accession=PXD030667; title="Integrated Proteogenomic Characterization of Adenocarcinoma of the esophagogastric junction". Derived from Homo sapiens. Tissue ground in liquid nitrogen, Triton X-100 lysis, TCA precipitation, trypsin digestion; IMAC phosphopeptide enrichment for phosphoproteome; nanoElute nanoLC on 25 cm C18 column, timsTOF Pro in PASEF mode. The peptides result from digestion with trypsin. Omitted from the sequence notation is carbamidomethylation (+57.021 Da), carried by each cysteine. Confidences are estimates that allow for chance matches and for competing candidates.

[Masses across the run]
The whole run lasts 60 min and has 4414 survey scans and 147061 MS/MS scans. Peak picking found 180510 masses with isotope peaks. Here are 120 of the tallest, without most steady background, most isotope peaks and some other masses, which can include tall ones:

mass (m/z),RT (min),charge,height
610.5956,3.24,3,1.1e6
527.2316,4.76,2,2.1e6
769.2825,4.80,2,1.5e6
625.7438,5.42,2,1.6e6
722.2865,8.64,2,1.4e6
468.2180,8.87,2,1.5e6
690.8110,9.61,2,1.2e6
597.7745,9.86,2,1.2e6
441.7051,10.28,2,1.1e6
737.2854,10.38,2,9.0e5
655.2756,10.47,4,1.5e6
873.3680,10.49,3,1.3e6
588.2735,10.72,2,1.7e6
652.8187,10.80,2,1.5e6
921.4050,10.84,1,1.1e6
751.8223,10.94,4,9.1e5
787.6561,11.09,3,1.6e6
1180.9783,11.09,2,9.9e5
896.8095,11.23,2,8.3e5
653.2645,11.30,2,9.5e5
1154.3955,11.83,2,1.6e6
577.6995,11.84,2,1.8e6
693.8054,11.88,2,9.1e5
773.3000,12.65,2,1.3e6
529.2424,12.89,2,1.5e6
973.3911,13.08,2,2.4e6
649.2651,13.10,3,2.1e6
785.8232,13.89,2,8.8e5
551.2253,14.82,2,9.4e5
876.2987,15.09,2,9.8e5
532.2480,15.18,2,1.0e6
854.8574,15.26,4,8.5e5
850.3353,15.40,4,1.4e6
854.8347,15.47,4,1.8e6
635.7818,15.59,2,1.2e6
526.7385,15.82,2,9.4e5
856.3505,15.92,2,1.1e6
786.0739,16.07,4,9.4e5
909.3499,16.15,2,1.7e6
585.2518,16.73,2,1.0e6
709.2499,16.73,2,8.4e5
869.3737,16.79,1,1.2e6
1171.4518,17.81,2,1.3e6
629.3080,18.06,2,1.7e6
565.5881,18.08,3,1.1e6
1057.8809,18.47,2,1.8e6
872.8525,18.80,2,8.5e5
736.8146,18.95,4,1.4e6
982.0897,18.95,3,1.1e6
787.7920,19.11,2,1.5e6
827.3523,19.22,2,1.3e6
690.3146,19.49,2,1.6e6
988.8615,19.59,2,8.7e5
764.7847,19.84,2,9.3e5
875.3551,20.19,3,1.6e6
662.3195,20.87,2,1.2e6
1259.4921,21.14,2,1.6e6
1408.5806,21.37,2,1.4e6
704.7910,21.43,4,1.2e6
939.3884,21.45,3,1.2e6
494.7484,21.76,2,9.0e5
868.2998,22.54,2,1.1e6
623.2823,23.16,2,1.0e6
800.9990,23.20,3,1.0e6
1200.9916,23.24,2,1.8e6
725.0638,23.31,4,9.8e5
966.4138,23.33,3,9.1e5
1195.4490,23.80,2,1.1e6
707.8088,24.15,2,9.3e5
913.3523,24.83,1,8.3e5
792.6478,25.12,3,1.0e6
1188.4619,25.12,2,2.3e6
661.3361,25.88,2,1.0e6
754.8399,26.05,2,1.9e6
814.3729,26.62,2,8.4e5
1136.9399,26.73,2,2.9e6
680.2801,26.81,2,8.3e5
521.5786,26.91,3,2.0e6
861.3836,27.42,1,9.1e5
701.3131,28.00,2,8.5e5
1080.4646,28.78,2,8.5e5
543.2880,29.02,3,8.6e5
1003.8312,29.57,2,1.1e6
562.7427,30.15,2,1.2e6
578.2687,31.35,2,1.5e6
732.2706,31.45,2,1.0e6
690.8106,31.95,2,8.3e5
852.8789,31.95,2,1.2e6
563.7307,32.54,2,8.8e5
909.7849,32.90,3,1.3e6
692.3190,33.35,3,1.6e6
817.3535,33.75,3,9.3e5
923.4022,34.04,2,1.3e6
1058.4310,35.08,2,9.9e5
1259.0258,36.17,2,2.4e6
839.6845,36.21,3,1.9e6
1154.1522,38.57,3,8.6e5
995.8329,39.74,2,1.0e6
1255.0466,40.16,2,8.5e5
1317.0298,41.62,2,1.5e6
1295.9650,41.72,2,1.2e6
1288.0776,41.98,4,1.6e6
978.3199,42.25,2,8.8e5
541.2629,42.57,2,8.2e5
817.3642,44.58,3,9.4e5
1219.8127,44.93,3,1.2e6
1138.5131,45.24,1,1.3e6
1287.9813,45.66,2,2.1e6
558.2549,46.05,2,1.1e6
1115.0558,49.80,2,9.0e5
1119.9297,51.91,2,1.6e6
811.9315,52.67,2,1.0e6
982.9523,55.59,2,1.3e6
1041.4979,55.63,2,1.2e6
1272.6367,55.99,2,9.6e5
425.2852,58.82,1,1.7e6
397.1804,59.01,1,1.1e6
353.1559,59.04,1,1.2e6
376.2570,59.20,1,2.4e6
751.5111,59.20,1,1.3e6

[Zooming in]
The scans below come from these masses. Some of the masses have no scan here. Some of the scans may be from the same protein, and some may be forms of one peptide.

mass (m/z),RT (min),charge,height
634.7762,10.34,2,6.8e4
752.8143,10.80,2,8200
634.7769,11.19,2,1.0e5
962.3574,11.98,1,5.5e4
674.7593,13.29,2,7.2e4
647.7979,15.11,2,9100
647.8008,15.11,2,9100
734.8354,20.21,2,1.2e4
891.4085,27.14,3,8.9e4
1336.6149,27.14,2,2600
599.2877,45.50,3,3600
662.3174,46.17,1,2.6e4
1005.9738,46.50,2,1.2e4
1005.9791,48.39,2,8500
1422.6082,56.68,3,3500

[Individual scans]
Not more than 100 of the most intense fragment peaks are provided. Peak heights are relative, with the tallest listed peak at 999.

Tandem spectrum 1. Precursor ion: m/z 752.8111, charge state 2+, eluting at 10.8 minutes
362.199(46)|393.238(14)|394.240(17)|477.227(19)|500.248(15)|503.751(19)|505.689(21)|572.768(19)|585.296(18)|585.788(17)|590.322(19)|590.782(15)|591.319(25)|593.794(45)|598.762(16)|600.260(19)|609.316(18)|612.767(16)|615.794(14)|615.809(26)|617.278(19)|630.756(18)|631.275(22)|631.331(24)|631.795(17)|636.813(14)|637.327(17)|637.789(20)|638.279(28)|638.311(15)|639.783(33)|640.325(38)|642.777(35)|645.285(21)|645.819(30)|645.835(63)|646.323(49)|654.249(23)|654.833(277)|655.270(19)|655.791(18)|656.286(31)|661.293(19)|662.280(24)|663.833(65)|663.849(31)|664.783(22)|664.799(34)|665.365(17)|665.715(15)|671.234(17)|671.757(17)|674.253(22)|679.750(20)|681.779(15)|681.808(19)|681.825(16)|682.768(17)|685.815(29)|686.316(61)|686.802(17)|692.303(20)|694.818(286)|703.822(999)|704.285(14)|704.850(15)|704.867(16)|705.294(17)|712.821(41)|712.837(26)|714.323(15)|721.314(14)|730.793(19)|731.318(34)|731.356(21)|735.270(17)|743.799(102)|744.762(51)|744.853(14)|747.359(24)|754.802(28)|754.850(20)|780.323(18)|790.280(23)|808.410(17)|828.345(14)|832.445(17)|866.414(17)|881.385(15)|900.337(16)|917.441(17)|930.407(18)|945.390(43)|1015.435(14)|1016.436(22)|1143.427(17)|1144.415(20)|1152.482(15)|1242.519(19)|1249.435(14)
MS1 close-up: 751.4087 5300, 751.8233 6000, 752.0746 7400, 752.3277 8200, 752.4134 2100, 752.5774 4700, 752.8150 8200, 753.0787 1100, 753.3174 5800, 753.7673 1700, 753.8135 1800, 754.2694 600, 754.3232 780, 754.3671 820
Interpreted peaks: 362.20 = y3 | 477.23 = y4 | 590.32 = y5 | 945.39 = y8 | 1249.44 = y10 | 393.24 = b3 | 661.29 = b5 | 1143.43 = b9 | 679.75 = b11^2+ | 930.41 = b8-H3PO4 | 505.69 = b8-H2O^2+ | 703.82 = precursor-H3PO4^2+ | 743.80 = precursor-H2O^2+
First choice: RVHS(ph)TSS(ph)LDSQK (about even, 45%); RVHS(ph)TS(ph)SLDSQK (less likely, 35%); RVHS(ph)T(ph)SSLDSQK (less likely, 20%)
Localization is not certain.

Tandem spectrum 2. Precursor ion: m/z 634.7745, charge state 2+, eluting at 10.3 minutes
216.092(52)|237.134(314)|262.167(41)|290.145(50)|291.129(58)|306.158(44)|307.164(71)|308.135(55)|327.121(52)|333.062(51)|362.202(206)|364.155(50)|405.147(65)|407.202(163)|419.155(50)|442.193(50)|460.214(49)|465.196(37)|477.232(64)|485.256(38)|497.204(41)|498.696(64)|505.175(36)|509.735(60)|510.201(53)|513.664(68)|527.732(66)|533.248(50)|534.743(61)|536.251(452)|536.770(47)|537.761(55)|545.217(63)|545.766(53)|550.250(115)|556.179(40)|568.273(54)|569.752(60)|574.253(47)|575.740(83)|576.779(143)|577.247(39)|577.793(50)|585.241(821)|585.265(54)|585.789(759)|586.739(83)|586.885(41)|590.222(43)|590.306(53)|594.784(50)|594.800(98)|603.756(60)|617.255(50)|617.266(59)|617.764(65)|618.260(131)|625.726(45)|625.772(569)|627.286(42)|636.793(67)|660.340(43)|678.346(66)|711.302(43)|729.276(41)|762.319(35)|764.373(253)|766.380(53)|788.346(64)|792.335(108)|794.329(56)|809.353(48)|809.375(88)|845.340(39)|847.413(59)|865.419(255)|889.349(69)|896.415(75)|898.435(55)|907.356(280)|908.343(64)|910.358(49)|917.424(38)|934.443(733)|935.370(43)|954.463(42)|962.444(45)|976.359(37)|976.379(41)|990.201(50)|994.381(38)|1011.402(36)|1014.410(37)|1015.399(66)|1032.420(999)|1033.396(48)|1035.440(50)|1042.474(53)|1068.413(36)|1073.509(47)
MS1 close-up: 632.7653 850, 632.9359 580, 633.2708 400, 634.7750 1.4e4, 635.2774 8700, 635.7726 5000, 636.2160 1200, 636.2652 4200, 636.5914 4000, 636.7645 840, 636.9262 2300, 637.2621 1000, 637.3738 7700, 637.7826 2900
Interpreted peaks: 362.20 = y3 | 477.23 = y4 | 590.31 = y5 | 764.37 = y7 | 865.42 = y8 | 1032.42 = y9 | 585.24 = y10^2+ | 237.13 = b2 | 505.18 = b4 | 792.34 = b7 | 907.36 = b8 | 994.38 = b9 | 847.41 = y8-H2O | 934.44 = y9-H3PO4 | 1014.41 = y9-H2O | 1015.40 = y9-NH3 | 536.25 = y10-H3PO4^2+ | 306.16 = b3-H3PO4 | 407.20 = b4-H3PO4 | 809.38 = b8-H3PO4 | 889.35 = b8-H2O | 896.42 = b9-H3PO4 | 976.38 = b9-H2O | 585.79 = precursor-H3PO4^2+ | 625.77 = precursor-H2O^2+
First choice: VHS(ph)TSSLDSQK (almost certain, 98%)

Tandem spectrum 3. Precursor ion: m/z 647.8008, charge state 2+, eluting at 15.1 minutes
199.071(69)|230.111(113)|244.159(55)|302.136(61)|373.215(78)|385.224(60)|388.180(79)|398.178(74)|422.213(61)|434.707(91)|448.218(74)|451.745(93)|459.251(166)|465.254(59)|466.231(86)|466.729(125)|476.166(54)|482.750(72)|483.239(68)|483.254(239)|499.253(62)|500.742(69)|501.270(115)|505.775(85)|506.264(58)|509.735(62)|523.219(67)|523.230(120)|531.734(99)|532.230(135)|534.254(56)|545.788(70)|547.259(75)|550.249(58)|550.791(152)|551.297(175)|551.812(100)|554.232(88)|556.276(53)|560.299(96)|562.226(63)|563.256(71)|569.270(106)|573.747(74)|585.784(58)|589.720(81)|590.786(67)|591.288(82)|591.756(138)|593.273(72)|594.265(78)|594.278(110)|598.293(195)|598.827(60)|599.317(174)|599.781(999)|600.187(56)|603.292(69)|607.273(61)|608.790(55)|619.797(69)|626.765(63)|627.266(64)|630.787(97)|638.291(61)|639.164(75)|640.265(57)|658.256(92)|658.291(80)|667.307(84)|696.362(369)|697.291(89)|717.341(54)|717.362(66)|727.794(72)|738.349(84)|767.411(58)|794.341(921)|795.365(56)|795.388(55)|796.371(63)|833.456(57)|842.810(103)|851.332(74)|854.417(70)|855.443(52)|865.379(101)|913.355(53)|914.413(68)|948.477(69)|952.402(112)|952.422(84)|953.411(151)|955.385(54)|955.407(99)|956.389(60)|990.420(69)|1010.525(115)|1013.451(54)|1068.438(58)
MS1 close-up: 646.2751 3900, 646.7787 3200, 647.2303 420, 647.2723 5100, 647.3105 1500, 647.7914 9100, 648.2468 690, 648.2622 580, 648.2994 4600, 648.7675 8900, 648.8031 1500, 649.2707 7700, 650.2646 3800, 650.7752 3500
Interpreted peaks: 459.25 = y4 | 697.29 = y6 | 794.34 = y7 | 865.38 = y8 | 952.42 = y9 | 501.27 = b5 | 599.32 = y6-H3PO4 | 696.36 = y7-H3PO4 | 767.41 = y8-H3PO4 | 531.73 = y10-H2O^2+ | 532.23 = y10-NH3^2+ | 483.25 = b5-H2O | 598.83 = precursor-H3PO4^2+ | 388.18 = int. TQSA
First choice: LTQSAPAS(ph)PTNK (more likely than not, 80%)

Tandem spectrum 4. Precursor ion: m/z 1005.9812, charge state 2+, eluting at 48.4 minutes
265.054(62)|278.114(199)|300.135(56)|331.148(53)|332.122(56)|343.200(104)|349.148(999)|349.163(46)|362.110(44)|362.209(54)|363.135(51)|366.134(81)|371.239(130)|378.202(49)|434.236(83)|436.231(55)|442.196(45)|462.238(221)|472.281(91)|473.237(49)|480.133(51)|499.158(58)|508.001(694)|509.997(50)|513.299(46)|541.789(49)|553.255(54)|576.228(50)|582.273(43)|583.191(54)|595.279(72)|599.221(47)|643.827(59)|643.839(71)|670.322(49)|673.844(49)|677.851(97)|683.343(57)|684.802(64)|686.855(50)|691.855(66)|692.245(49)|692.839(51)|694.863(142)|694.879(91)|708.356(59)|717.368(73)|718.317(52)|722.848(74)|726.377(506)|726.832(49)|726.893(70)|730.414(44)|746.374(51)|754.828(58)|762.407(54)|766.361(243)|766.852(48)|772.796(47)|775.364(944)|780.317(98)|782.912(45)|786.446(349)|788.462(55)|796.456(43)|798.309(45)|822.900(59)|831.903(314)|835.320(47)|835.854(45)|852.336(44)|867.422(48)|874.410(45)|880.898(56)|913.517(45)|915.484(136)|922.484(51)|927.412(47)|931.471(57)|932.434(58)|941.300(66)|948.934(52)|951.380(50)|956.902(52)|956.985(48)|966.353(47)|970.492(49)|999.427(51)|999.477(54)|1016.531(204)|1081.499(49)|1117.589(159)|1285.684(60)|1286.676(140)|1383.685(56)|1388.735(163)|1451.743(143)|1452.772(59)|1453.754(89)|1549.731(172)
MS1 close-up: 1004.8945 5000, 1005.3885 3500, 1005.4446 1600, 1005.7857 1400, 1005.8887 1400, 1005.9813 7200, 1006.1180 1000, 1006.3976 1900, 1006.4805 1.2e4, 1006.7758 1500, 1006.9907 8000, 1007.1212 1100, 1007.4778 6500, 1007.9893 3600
Interpreted peaks: 371.24 = y3 | 472.28 = y4 | 786.45 = y8 | 915.48 = y9 | 1016.53 = y10 | 1117.59 = y11 | 1285.68 = y13 | 726.83 = y14^2+ | 1549.73 = y15 | 775.36 = y15^2+ | 831.90 = y16^2+ | 867.42 = y17^2+ | 278.11 = b2 | 349.15 = b3 | 462.24 = b4 | 677.85 = y14-H3PO4^2+ | 718.32 = y14-NH3^2+ | 1451.74 = y15-H3PO4 | 726.38 = y15-H3PO4^2+ | 766.36 = y15-H2O^2+ | 766.85 = y15-NH3^2+ | 782.91 = y16-H3PO4^2+ | 822.90 = y16-H2O^2+ | 332.12 = b3-NH3 | 434.24 = a4 | 956.99 = precursor-H3PO4^2+ | 362.11 = int. PS(ph)P
First choice: NYALPS(ph)PATTEGGSLTPVR (almost certain, 99%)

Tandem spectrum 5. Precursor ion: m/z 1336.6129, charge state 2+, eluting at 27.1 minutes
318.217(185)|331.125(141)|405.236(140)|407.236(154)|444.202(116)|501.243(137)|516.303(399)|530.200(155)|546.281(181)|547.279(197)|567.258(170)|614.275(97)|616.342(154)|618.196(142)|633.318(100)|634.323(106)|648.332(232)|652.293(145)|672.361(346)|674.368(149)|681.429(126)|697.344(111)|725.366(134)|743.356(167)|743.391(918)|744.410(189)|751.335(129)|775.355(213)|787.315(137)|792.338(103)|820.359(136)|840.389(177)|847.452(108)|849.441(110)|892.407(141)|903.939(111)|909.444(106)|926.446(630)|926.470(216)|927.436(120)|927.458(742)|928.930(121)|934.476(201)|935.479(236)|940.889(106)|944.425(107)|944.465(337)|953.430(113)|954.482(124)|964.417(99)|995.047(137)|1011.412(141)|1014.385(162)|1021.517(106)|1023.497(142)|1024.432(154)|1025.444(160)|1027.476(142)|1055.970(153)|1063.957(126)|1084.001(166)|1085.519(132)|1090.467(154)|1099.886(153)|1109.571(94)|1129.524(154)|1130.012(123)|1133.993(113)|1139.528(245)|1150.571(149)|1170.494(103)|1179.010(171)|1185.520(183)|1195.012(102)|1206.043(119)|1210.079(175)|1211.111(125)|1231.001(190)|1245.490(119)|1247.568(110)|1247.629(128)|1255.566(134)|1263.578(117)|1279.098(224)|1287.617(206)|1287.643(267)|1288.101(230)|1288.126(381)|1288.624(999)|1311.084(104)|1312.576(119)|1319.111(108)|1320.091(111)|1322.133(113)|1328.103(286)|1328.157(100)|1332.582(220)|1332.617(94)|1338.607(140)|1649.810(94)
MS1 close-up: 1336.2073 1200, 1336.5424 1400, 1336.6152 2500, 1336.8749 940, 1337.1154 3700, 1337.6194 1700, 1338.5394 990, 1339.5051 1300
Interpreted peaks: 546.28 = y5 | 847.45 = y8 | 934.48 = y9 | 1021.52 = y10 | 407.24 = b4 | 672.36 = b6 | 743.39 = b7 | 944.47 = b10 | 1263.58 = b26^2+ | 1170.49 = y11-H2O | 1055.97 = y22-H2O^2+ | 926.47 = b10-H2O | 927.44 = b10-NH3 | 1023.50 = b11-H2O | 1129.52 = b24-H3PO4^2+ | 1287.64 = precursor-H3PO4^2+ | 1328.10 = precursor-NH3^2+ | 331.13 = int. TND | 935.48 = y9 iso1
First choice: GVHIHQAGGSPPASSTS(ph)SSSLTNDVAK (less likely, 25%); GVHIHQAGGSPPAS(ph)STSSSSLTNDVAK (less likely, 20%); GVHIHQAGGSPPASS(ph)TSSSSLTNDVAK (less likely, 20%); GVHIHQAGGS(ph)PPASSTSSSSLTNDVAK (less likely, 10%)
Localization is not certain.

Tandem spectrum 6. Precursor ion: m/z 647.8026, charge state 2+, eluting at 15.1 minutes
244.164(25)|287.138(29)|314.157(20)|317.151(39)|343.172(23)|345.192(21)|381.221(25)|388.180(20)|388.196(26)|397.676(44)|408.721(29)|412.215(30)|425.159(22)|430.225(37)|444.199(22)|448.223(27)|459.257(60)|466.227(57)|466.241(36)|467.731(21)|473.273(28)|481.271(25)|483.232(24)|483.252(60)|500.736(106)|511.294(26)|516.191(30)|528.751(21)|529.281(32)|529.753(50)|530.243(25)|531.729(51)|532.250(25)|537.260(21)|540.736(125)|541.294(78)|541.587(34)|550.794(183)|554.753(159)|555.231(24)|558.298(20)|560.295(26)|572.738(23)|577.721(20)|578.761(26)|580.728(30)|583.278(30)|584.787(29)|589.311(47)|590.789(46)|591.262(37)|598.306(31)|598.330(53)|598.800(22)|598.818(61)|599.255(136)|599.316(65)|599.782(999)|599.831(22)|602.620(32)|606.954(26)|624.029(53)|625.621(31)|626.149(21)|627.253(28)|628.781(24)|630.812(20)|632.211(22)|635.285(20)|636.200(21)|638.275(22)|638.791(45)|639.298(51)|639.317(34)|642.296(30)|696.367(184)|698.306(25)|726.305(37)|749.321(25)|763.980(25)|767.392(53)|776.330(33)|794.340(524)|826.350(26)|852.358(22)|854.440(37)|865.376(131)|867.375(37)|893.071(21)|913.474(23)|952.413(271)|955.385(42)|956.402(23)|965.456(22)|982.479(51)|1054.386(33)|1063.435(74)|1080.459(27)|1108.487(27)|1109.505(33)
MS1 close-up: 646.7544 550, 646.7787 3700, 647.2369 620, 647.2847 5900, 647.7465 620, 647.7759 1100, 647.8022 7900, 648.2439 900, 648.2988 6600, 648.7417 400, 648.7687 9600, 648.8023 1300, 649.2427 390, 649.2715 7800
Interpreted peaks: 459.26 = y4 | 794.34 = y7 | 397.68 = y7^2+ | 865.38 = y8 | 952.41 = y9 | 1080.46 = y10 | 540.74 = y10^2+ | 591.26 = y11^2+ | 430.23 = b4 | 598.33 = b6 | 599.32 = y6-H3PO4 | 696.37 = y7-H3PO4 | 776.33 = y7-H2O | 767.39 = y8-H3PO4 | 854.44 = y9-H3PO4 | 982.48 = y10-H3PO4 | 1063.44 = y10-NH3 | 531.73 = y10-H2O^2+ | 412.22 = b4-H2O | 483.25 = b5-H2O | 598.82 = precursor-H3PO4^2+ | 638.79 = precursor-H2O^2+ | 639.30 = precursor-NH3^2+ | 388.18 = int. TQSA
First choice: LTQSAPAS(ph)PTNK (almost certain, 98%)

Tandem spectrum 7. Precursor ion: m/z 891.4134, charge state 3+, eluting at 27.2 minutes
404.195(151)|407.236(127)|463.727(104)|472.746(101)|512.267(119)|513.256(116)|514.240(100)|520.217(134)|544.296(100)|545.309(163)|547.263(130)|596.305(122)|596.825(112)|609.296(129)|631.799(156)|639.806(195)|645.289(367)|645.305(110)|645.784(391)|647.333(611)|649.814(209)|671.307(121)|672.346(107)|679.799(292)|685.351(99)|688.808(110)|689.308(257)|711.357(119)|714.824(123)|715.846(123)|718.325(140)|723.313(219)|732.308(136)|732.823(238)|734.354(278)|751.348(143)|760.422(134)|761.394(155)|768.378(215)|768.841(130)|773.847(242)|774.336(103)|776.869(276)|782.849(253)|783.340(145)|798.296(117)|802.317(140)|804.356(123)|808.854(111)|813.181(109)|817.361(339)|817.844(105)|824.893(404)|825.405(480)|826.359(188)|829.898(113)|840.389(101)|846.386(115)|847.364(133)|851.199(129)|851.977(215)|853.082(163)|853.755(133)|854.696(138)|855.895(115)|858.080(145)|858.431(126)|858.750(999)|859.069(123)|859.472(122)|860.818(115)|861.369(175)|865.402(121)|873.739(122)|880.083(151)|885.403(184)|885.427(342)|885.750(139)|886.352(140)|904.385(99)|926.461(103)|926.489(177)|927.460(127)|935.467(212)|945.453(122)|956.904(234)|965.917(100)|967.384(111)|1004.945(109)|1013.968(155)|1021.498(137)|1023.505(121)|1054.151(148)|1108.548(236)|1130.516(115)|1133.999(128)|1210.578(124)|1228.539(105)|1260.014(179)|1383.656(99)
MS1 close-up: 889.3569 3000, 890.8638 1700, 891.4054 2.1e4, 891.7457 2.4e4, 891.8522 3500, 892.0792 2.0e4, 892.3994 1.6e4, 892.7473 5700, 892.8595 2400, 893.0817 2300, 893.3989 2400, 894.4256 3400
Interpreted peaks: 647.33 = y6 | 760.42 = y7 | 1021.50 = y10 | 1108.55 = y11 | 1383.66 = y14 | 824.89 = y17^2+ | 407.24 = b4 | 544.30 = b5 | 672.35 = b6 | 645.29 = b13^2+ | 688.81 = b14^2+ | 732.31 = b15^2+ | 782.85 = b16^2+ | 826.36 = b17^2+ | 956.90 = b20^2+ | 639.81 = y13-H2O^2+ | 926.46 = b10-H3PO4 | 463.73 = b10-H3PO4^2+ | 1023.51 = b11-H3PO4 | 512.27 = b11-H3PO4^2+ | 596.31 = b13-H3PO4^2+ | 679.80 = b14-H2O^2+ | 723.31 = b15-H2O^2+ | 773.85 = b16-H2O^2+ | 774.34 = b16-NH3^2+ | 817.36 = b17-H2O^2+ | 817.84 = b17-NH3^2+ | 861.37 = b18-NH3^2+ | 904.39 = b19-H2O^2+ | 1004.95 = b21-NH3^2+ | 858.75 = precursor-H3PO4^3+ | 885.40 = precursor-H2O^3+ | 885.75 = precursor-NH3^3+
First choice: GVHIHQAGGS(ph)PPASSTSSSSLTNDVAK (highly likely, 90%)

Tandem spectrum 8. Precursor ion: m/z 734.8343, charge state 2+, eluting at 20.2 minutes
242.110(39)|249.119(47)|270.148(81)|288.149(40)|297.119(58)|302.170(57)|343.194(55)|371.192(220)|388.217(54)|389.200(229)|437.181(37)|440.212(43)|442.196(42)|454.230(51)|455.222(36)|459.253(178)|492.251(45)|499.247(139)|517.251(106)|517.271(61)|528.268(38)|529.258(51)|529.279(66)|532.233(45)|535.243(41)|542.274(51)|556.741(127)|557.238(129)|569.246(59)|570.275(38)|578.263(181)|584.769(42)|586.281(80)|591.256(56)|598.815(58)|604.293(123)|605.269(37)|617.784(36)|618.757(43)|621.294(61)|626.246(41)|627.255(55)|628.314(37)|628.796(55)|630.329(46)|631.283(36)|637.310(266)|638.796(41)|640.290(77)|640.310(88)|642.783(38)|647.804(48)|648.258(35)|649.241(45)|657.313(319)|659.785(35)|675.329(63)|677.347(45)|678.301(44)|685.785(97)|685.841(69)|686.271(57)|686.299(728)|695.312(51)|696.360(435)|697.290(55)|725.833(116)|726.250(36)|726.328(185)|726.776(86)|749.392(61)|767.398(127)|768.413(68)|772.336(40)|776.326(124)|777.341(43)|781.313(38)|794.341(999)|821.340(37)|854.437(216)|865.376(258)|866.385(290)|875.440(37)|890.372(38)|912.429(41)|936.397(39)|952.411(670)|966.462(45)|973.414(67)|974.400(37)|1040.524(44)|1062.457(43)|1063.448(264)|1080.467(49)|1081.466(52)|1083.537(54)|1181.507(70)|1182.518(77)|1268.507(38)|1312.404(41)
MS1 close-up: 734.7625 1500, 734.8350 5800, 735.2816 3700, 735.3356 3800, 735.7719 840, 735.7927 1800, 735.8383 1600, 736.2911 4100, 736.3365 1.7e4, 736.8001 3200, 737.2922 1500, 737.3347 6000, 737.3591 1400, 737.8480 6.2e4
Relative to scan 6, the neutral mass is about 174.06 Da heavier. The peaks in common include scan 6's y4, y7, y8, y9, y10 and y11^2+. Moved by the same mass: scan 6's b4 to 604.29 (b6 here).
Interpreted peaks: 459.25 = y4 | 626.25 = y5 | 697.29 = y6 | 794.34 = y7 | 865.38 = y8 | 952.41 = y9 | 1080.47 = y10 | 1181.51 = y11 | 591.26 = y11^2+ | 647.80 = y12^2+ | 389.20 = b4 | 604.29 = b6 | 675.33 = b7 | 528.27 = y5-H3PO4 | 696.36 = y7-H3PO4 | 776.33 = y7-H2O | 767.40 = y8-H3PO4 | 854.44 = y9-H3PO4 | 1062.46 = y10-H2O | 1063.45 = y10-NH3 | 532.23 = y10-NH3^2+ | 1083.54 = y11-H3PO4 | 542.27 = y11-H3PO4^2+ | 598.82 = y12-H3PO4^2+ | 638.80 = y12-H2O^2+ | 270.15 = b3-H2O | 371.19 = b4-H2O | 499.25 = b5-H2O | 586.28 = b6-H2O | 657.31 = b7-H2O | 912.43 = b10-H3PO4 | 685.84 = precursor-H3PO4^2+ | 725.83 = precursor-H2O^2+ | 726.33 = precursor-NH3^2+ | 302.17 = int. SLT | 343.19 = int. LTQ | 1081.47 = y10 iso1 | 1182.52 = y11 iso1
First choice: SSLTQSAPAS(ph)PTNK (almost certain, 99%)

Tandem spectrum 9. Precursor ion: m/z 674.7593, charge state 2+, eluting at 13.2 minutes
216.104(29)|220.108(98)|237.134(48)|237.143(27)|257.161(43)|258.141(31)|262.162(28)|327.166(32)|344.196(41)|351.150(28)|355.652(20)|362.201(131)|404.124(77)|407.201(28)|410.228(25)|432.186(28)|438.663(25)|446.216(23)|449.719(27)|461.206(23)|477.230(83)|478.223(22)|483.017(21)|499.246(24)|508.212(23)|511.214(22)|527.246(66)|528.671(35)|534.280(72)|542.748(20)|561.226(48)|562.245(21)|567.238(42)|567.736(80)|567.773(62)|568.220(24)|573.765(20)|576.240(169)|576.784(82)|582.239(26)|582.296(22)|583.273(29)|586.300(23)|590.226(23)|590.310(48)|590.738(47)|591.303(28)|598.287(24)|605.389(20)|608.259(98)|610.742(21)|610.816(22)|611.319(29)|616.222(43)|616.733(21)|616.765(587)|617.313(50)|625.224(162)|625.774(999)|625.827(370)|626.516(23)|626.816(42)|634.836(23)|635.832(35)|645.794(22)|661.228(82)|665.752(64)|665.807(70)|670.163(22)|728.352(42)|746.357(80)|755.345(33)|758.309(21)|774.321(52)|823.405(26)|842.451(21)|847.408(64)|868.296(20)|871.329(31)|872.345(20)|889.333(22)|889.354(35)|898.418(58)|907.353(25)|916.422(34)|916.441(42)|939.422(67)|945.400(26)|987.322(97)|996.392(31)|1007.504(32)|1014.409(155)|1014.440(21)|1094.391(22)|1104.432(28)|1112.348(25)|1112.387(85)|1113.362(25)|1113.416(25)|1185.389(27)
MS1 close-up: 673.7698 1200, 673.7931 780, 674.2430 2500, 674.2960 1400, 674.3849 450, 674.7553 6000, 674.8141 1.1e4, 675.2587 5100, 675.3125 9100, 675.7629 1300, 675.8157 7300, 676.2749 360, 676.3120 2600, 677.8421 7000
Relative to scan 2, this peptide measures about 79.97 Da heavier. Recurring here: that scan's b2, y3, y4 and y5. Shifted by that mass, divided by the ion's charge: scan 2's b8 to 987.32, y8 to 945.40, y9 to 1112.39, y10^2+ to 625.22.
Interpreted peaks: 362.20 = y3 | 477.23 = y4 | 590.31 = y5 | 945.40 = y8 | 1112.39 = y9 | 625.22 = y10^2+ | 237.13 = b2 | 987.32 = b8 | 257.16 = y2-H2O | 258.14 = y2-NH3 | 344.20 = y3-H2O | 746.36 = y7-H3PO4 | 847.41 = y8-H3PO4 | 1014.41 = y9-H3PO4 | 1094.39 = y9-H2O | 576.24 = y10-H3PO4^2+ | 616.22 = y10-H2O^2+ | 407.20 = b4-H3PO4 | 661.23 = b6-H3PO4 | 774.32 = b7-H3PO4 | 889.35 = b8-H3PO4 | 528.67 = b9-H2O^2+ | 1104.43 = b10-H3PO4 | 1185.39 = b10-NH3 | 625.77 = precursor-H3PO4^2+ | 665.75 = precursor-H2O^2+
First choice: VHS(ph)TSS(ph)LDSQK (about even, 55%); VHS(ph)TS(ph)SLDSQK (about even, 40%)
Localization is not certain.

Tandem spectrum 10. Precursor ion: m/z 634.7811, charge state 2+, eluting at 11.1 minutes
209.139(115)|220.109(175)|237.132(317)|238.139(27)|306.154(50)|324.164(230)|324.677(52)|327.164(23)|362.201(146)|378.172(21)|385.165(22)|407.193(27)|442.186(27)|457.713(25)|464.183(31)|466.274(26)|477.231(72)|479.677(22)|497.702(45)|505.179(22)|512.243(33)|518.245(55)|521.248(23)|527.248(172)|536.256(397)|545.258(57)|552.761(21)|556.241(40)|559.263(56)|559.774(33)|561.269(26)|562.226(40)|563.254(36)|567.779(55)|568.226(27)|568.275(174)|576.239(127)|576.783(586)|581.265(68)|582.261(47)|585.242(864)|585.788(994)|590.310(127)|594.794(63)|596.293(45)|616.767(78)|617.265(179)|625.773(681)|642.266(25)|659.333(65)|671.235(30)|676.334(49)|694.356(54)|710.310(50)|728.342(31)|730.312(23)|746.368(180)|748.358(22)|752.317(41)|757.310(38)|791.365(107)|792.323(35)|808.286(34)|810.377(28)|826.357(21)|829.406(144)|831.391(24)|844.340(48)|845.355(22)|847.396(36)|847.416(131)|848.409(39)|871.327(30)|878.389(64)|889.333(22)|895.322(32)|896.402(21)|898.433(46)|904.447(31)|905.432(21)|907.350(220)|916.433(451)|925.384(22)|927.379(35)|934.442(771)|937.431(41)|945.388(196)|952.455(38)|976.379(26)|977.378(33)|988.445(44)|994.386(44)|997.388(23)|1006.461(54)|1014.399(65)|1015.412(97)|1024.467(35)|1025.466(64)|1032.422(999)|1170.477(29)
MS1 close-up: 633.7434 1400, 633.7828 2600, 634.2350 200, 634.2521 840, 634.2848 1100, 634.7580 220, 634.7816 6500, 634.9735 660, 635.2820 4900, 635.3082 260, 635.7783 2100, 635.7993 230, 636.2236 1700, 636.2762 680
Same precursor as scan 2. A modification may sit on another residue here, which would move the fragments between the two sites. The peaks in common include that scan's b7, b8, b9, y3, y4, y5, y9 and y10^2+.
Interpreted peaks: 362.20 = y3 | 477.23 = y4 | 590.31 = y5 | 757.31 = y6 | 844.34 = y7 | 945.39 = y8 | 1032.42 = y9 | 585.24 = y10^2+ | 237.13 = b2 | 324.16 = b3 | 512.24 = b5 | 792.32 = b7 | 907.35 = b8 | 994.39 = b9 | 497.70 = b9^2+ | 659.33 = y6-H3PO4 | 746.37 = y7-H3PO4 | 847.42 = y8-H3PO4 | 927.38 = y8-H2O | 934.44 = y9-H3PO4 | 1014.40 = y9-H2O | 536.26 = y10-H3PO4^2+ | 576.24 = y10-H2O^2+ | 306.15 = b3-H2O | 581.27 = b6-H3PO4 | 694.36 = b7-H3PO4 | 889.33 = b8-H2O | 896.40 = b9-H3PO4 | 976.38 = b9-H2O | 1024.47 = b10-H3PO4 | 209.14 = a2 | 585.79 = precursor-H3PO4^2+ | 625.77 = precursor-H2O^2+
First choice: VHSTSS(ph)LDSQK (almost certain, 99%)

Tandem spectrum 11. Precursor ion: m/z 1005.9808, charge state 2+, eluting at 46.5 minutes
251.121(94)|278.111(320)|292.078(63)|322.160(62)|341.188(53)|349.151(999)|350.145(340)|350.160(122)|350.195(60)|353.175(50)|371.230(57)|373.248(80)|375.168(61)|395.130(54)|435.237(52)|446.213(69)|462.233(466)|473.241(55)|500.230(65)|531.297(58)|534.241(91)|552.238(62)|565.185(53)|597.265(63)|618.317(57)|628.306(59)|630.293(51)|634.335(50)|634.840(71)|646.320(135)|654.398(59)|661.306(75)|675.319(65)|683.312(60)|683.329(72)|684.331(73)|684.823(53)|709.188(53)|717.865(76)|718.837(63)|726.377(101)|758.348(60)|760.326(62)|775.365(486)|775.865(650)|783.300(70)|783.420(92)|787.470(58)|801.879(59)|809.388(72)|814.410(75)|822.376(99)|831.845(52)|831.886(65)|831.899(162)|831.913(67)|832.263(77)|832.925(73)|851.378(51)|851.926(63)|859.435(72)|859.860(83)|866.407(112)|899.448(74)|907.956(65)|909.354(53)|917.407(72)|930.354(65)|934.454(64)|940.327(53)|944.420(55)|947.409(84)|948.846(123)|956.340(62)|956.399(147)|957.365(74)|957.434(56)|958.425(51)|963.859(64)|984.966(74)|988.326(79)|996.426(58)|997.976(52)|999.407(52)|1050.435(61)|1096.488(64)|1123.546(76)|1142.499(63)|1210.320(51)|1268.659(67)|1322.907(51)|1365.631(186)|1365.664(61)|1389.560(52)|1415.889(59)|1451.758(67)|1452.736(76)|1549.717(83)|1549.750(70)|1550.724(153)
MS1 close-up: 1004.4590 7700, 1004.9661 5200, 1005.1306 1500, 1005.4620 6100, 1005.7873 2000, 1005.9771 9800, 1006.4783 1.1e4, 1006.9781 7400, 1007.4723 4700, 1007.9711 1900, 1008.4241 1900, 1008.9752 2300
Same precursor as scan 4, but 2 min earlier. A modification may sit on another residue here, which would move the fragments between the two sites. Recurring here: scan 4's b2, b3, b4, y15, y15^2+ and y16^2+.
Interpreted peaks: 809.39 = y7 | 866.41 = y8 | 1096.49 = y10 | 1365.63 = y13 | 683.33 = y13^2+ | 1549.72 = y15 | 775.37 = y15^2+ | 831.91 = y16^2+ | 278.11 = b2 | 349.15 = b3 | 462.23 = b4 | 646.32 = b6 | 814.41 = b8 | 534.24 = y4-H2O | 654.40 = y6-H3PO4 | 634.34 = y13-H3PO4^2+ | 1451.76 = y15-H3PO4 | 726.38 = y15-H3PO4^2+ | 628.31 = b6-H2O | 500.23 = int. PATTE | 634.84 = y13-H3PO4^2+ iso1 | 775.87 = y15^2+ iso1 | 1550.72 = y15 iso1
First choice: NYALPSPATTEGGSLT(ph)PVR (highly likely, 90%); NYALPSPATTEGGS(ph)LTPVR (less likely, 10%)
Localization is not certain.

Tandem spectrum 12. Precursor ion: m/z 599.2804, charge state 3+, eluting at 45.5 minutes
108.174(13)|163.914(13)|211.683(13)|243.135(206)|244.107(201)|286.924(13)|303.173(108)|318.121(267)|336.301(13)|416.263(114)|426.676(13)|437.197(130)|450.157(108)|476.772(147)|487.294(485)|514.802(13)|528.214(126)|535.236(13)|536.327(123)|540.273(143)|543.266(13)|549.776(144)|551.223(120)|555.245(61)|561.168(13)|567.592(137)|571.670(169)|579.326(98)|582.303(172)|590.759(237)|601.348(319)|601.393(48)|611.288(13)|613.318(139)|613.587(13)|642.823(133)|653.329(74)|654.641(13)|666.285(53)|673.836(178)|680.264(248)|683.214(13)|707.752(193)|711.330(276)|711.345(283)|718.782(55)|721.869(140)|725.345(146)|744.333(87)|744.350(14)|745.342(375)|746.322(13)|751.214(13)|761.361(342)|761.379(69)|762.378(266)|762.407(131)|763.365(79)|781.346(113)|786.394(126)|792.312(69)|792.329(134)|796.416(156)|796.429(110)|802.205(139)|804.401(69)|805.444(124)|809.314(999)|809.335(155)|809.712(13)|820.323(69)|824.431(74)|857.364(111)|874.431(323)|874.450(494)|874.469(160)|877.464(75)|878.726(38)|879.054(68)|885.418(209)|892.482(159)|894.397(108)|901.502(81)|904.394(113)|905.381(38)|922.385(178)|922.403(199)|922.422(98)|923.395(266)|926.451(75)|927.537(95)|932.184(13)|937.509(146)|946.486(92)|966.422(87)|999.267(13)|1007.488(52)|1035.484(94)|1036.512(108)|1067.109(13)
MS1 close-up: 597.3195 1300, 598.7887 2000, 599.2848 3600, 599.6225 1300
Interpreted peaks: 303.17 = y2 | 416.26 = y3 | 487.29 = y4 | 601.35 = y5 | 761.38 = y6 | 874.45 = y7 | 437.20 = b3 | 680.26 = b5 | 809.31 = b6 | 922.40 = b7 | 1035.48 = b8 | 744.35 = y6-NH3 | 582.30 = b5-H3PO4 | 711.35 = b6-H3PO4 | 824.43 = b7-H3PO4 | 904.39 = b7-H2O | 905.38 = b7-NH3 | 937.51 = b8-H3PO4 | 762.38 = b13-H3PO4^2+ | 1007.49 = a8
First choice: RLS(ph)ENEIICNALQR (almost certain, 99%)

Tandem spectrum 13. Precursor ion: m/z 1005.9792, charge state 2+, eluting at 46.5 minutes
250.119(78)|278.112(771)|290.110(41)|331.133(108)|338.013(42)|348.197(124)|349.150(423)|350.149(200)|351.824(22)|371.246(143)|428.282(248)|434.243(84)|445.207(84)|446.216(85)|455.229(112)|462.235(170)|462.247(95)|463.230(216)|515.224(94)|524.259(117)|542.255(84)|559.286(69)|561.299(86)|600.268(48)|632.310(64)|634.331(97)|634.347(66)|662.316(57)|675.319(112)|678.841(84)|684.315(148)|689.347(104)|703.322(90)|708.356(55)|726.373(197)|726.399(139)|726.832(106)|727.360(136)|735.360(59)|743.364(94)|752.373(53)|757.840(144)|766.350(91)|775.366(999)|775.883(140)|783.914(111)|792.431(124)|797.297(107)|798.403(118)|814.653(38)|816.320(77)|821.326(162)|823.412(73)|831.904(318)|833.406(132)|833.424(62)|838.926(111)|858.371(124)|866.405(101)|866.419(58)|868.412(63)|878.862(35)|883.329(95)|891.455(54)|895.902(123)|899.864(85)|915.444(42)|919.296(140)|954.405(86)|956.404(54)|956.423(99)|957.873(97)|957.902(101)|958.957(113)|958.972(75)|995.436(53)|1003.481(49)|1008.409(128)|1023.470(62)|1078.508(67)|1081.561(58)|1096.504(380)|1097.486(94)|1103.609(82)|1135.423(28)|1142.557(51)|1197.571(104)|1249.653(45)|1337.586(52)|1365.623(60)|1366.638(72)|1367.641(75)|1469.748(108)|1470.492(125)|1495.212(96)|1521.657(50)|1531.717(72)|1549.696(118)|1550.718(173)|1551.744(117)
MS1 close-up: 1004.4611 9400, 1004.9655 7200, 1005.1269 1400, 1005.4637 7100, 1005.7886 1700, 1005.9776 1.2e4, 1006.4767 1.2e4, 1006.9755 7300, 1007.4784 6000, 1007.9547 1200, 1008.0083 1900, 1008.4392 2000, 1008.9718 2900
Same precursor as scan 11 and at about the same time. Recurring here: scan 11's b3, b4, y8, y10, y13, y15, y15^2+ and y16^2+.
Interpreted peaks: 371.25 = y3 | 752.37 = y6 | 866.42 = y8 | 1096.50 = y10 | 1197.57 = y11 | 1365.62 = y13 | 726.83 = y14^2+ | 1549.70 = y15 | 775.37 = y15^2+ | 831.90 = y16^2+ | 278.11 = b2 | 349.15 = b3 | 462.24 = b4 | 559.29 = b5 | 743.36 = b7 | 915.44 = b9 | 1078.51 = y10-H2O | 634.33 = y13-H3PO4^2+ | 1531.72 = y15-H2O | 726.37 = y15-H3PO4^2+ | 766.35 = y15-H2O^2+ | 445.21 = b4-NH3 | 542.26 = b5-NH3 | 250.12 = a2 | 1366.64 = y13 iso1 | 1367.64 = y13 iso2
First choice: NYALPSPATTEGGSLT(ph)PVR (more likely than not, 80%); NYALPSPATTEGGS(ph)LTPVR (less likely, 20%)
Localization is not certain.

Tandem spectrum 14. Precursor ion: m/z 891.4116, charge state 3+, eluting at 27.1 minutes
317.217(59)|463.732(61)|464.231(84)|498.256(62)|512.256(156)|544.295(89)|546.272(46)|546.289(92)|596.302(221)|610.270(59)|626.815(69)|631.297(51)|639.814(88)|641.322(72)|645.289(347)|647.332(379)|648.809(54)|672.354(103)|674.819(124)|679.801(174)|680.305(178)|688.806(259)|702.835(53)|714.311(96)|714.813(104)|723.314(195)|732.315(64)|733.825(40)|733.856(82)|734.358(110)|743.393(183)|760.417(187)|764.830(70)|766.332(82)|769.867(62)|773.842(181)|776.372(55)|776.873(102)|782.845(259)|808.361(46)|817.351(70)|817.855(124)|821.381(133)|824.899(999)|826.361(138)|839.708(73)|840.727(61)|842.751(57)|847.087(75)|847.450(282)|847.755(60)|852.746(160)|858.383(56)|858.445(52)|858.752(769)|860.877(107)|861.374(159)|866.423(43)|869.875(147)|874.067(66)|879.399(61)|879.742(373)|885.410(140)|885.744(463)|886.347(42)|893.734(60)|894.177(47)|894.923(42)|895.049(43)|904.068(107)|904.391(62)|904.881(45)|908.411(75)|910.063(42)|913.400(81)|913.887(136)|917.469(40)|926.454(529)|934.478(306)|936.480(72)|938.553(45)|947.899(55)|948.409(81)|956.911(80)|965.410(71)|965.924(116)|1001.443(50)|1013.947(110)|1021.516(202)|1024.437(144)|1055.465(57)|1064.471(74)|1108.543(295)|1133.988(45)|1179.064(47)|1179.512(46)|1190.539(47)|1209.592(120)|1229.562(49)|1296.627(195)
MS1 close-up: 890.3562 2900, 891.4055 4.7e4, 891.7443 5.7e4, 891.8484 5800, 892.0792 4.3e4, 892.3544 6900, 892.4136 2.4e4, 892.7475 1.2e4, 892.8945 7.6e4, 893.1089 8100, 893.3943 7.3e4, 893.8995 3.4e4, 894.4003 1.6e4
Same precursor as scan 7 and at about the same time. Shared peaks include scan 7's b16^2+, b17^2+, b20^2+, y6, y7, y10, y11 and y17^2+.
Interpreted peaks: 317.22 = y3 | 546.29 = y5 | 647.33 = y6 | 760.42 = y7 | 847.45 = y8 | 934.48 = y9 | 1021.52 = y10 | 1108.54 = y11 | 1209.59 = y12 | 1296.63 = y13 | 648.81 = y13^2+ | 776.37 = y16^2+ | 824.90 = y17^2+ | 908.41 = y18^2+ | 965.41 = y20^2+ | 544.30 = b5 | 672.35 = b6 | 743.39 = b7 | 1024.44 = b10 | 645.29 = b13^2+ | 688.81 = b14^2+ | 732.32 = b15^2+ | 782.85 = b16^2+ | 826.36 = b17^2+ | 869.88 = b18^2+ | 913.40 = b19^2+ | 956.91 = b20^2+ | 926.45 = b10-H3PO4 | 463.73 = b10-H3PO4^2+ | 512.26 = b11-H3PO4^2+ | 596.30 = b13-H3PO4^2+ | 639.81 = b14-H3PO4^2+ | 679.80 = b14-H2O^2+ | 723.31 = b15-H2O^2+ | 733.86 = b16-H3PO4^2+ | 773.84 = b16-H2O^2+ | 817.35 = b17-H2O^2+ | 817.86 = b17-NH3^2+ | 860.88 = b18-H2O^2+ | 861.37 = b18-NH3^2+ | 904.39 = b19-H2O^2+ | 904.88 = b19-NH3^2+ | 947.90 = b20-H2O^2+ | 948.41 = b20-NH3^2+ | 1055.47 = b22-NH3^2+ | 1179.06 = b25-H3PO4^2+ | 858.75 = precursor-H3PO4^3+ | 885.41 = precursor-H2O^3+ | 885.74 = precursor-NH3^3+ | 680.31 = b14-H2O^2+ iso1 | 734.36 = b16-H3PO4^2+ iso1 | 776.87 = y16^2+ iso1
First choice: GVHIHQAGGS(ph)PPASSTSSSSLTNDVAK (almost certain, 99%)

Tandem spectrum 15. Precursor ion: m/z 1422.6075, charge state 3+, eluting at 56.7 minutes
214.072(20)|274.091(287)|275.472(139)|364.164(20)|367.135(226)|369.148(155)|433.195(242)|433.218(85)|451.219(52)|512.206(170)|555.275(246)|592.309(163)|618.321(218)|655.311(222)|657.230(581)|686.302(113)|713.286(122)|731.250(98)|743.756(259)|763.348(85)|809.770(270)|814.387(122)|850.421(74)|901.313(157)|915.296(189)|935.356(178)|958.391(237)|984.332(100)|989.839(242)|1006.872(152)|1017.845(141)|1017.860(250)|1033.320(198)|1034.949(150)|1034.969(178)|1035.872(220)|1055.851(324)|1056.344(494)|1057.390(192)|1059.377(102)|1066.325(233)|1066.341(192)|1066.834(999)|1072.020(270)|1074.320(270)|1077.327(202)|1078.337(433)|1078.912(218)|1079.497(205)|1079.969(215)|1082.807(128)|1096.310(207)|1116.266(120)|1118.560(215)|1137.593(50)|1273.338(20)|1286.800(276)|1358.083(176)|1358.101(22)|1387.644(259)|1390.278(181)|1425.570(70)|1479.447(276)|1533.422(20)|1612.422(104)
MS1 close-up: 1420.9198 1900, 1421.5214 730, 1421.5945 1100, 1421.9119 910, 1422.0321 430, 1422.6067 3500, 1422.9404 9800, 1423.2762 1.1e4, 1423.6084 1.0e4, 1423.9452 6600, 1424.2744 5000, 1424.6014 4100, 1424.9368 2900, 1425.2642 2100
Interpreted peaks: no assignments
First choice: none found

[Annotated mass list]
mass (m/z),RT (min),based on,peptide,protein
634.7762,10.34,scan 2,VHS(ph)TSSLDSQK,SPG11
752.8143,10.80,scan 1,RVHS(ph)TSS(ph)LDSQK (site uncertain),SPG11
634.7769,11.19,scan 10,VHSTSS(ph)LDSQK,SPG11
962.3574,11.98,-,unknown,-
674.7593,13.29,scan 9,VHS(ph)TSS(ph)LDSQK (site uncertain),SPG11
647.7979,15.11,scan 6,LTQSAPAS(ph)PTNK,RPTOR
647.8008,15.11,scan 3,LTQSAPAS(ph)PTNK (uncertain),"RPTOR, if the peptide is right"
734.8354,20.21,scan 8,SSLTQSAPAS(ph)PTNK,RPTOR
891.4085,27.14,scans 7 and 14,GVHIHQAGGS(ph)PPASSTSSSSLTNDVAK,RPTOR
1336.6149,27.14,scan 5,GVHIHQAGGSPPASSTS(ph)SSSLTNDVAK (only a guess),"RPTOR, if the peptide is right"
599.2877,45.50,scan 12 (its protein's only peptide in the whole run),RLS(ph)ENEIICNALQR,CALCOCO2 (rests on one peptide)
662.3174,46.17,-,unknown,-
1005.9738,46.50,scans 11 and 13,NYALPSPATTEGGSLT(ph)PVR (site uncertain),RPTOR
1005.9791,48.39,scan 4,NYALPS(ph)PATTEGGSLTPVR,RPTOR
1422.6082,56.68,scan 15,unknown,-

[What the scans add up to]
- Scans 1, 2, 9 and 10: 2 peptides of Spatacsin (SPG11, Q96JI7). These scans cover residues 1952-1963 of its 2443 residues.
- Scans 4, 6, 7, 8, 11, 13 and 14: 4 peptides of Regulatory-associated protein of mTOR (RPTOR, Q8N122). These scans cover residues 691-709 and 854-894 of its 1335 residues. Scans 3 and 5 may belong here too.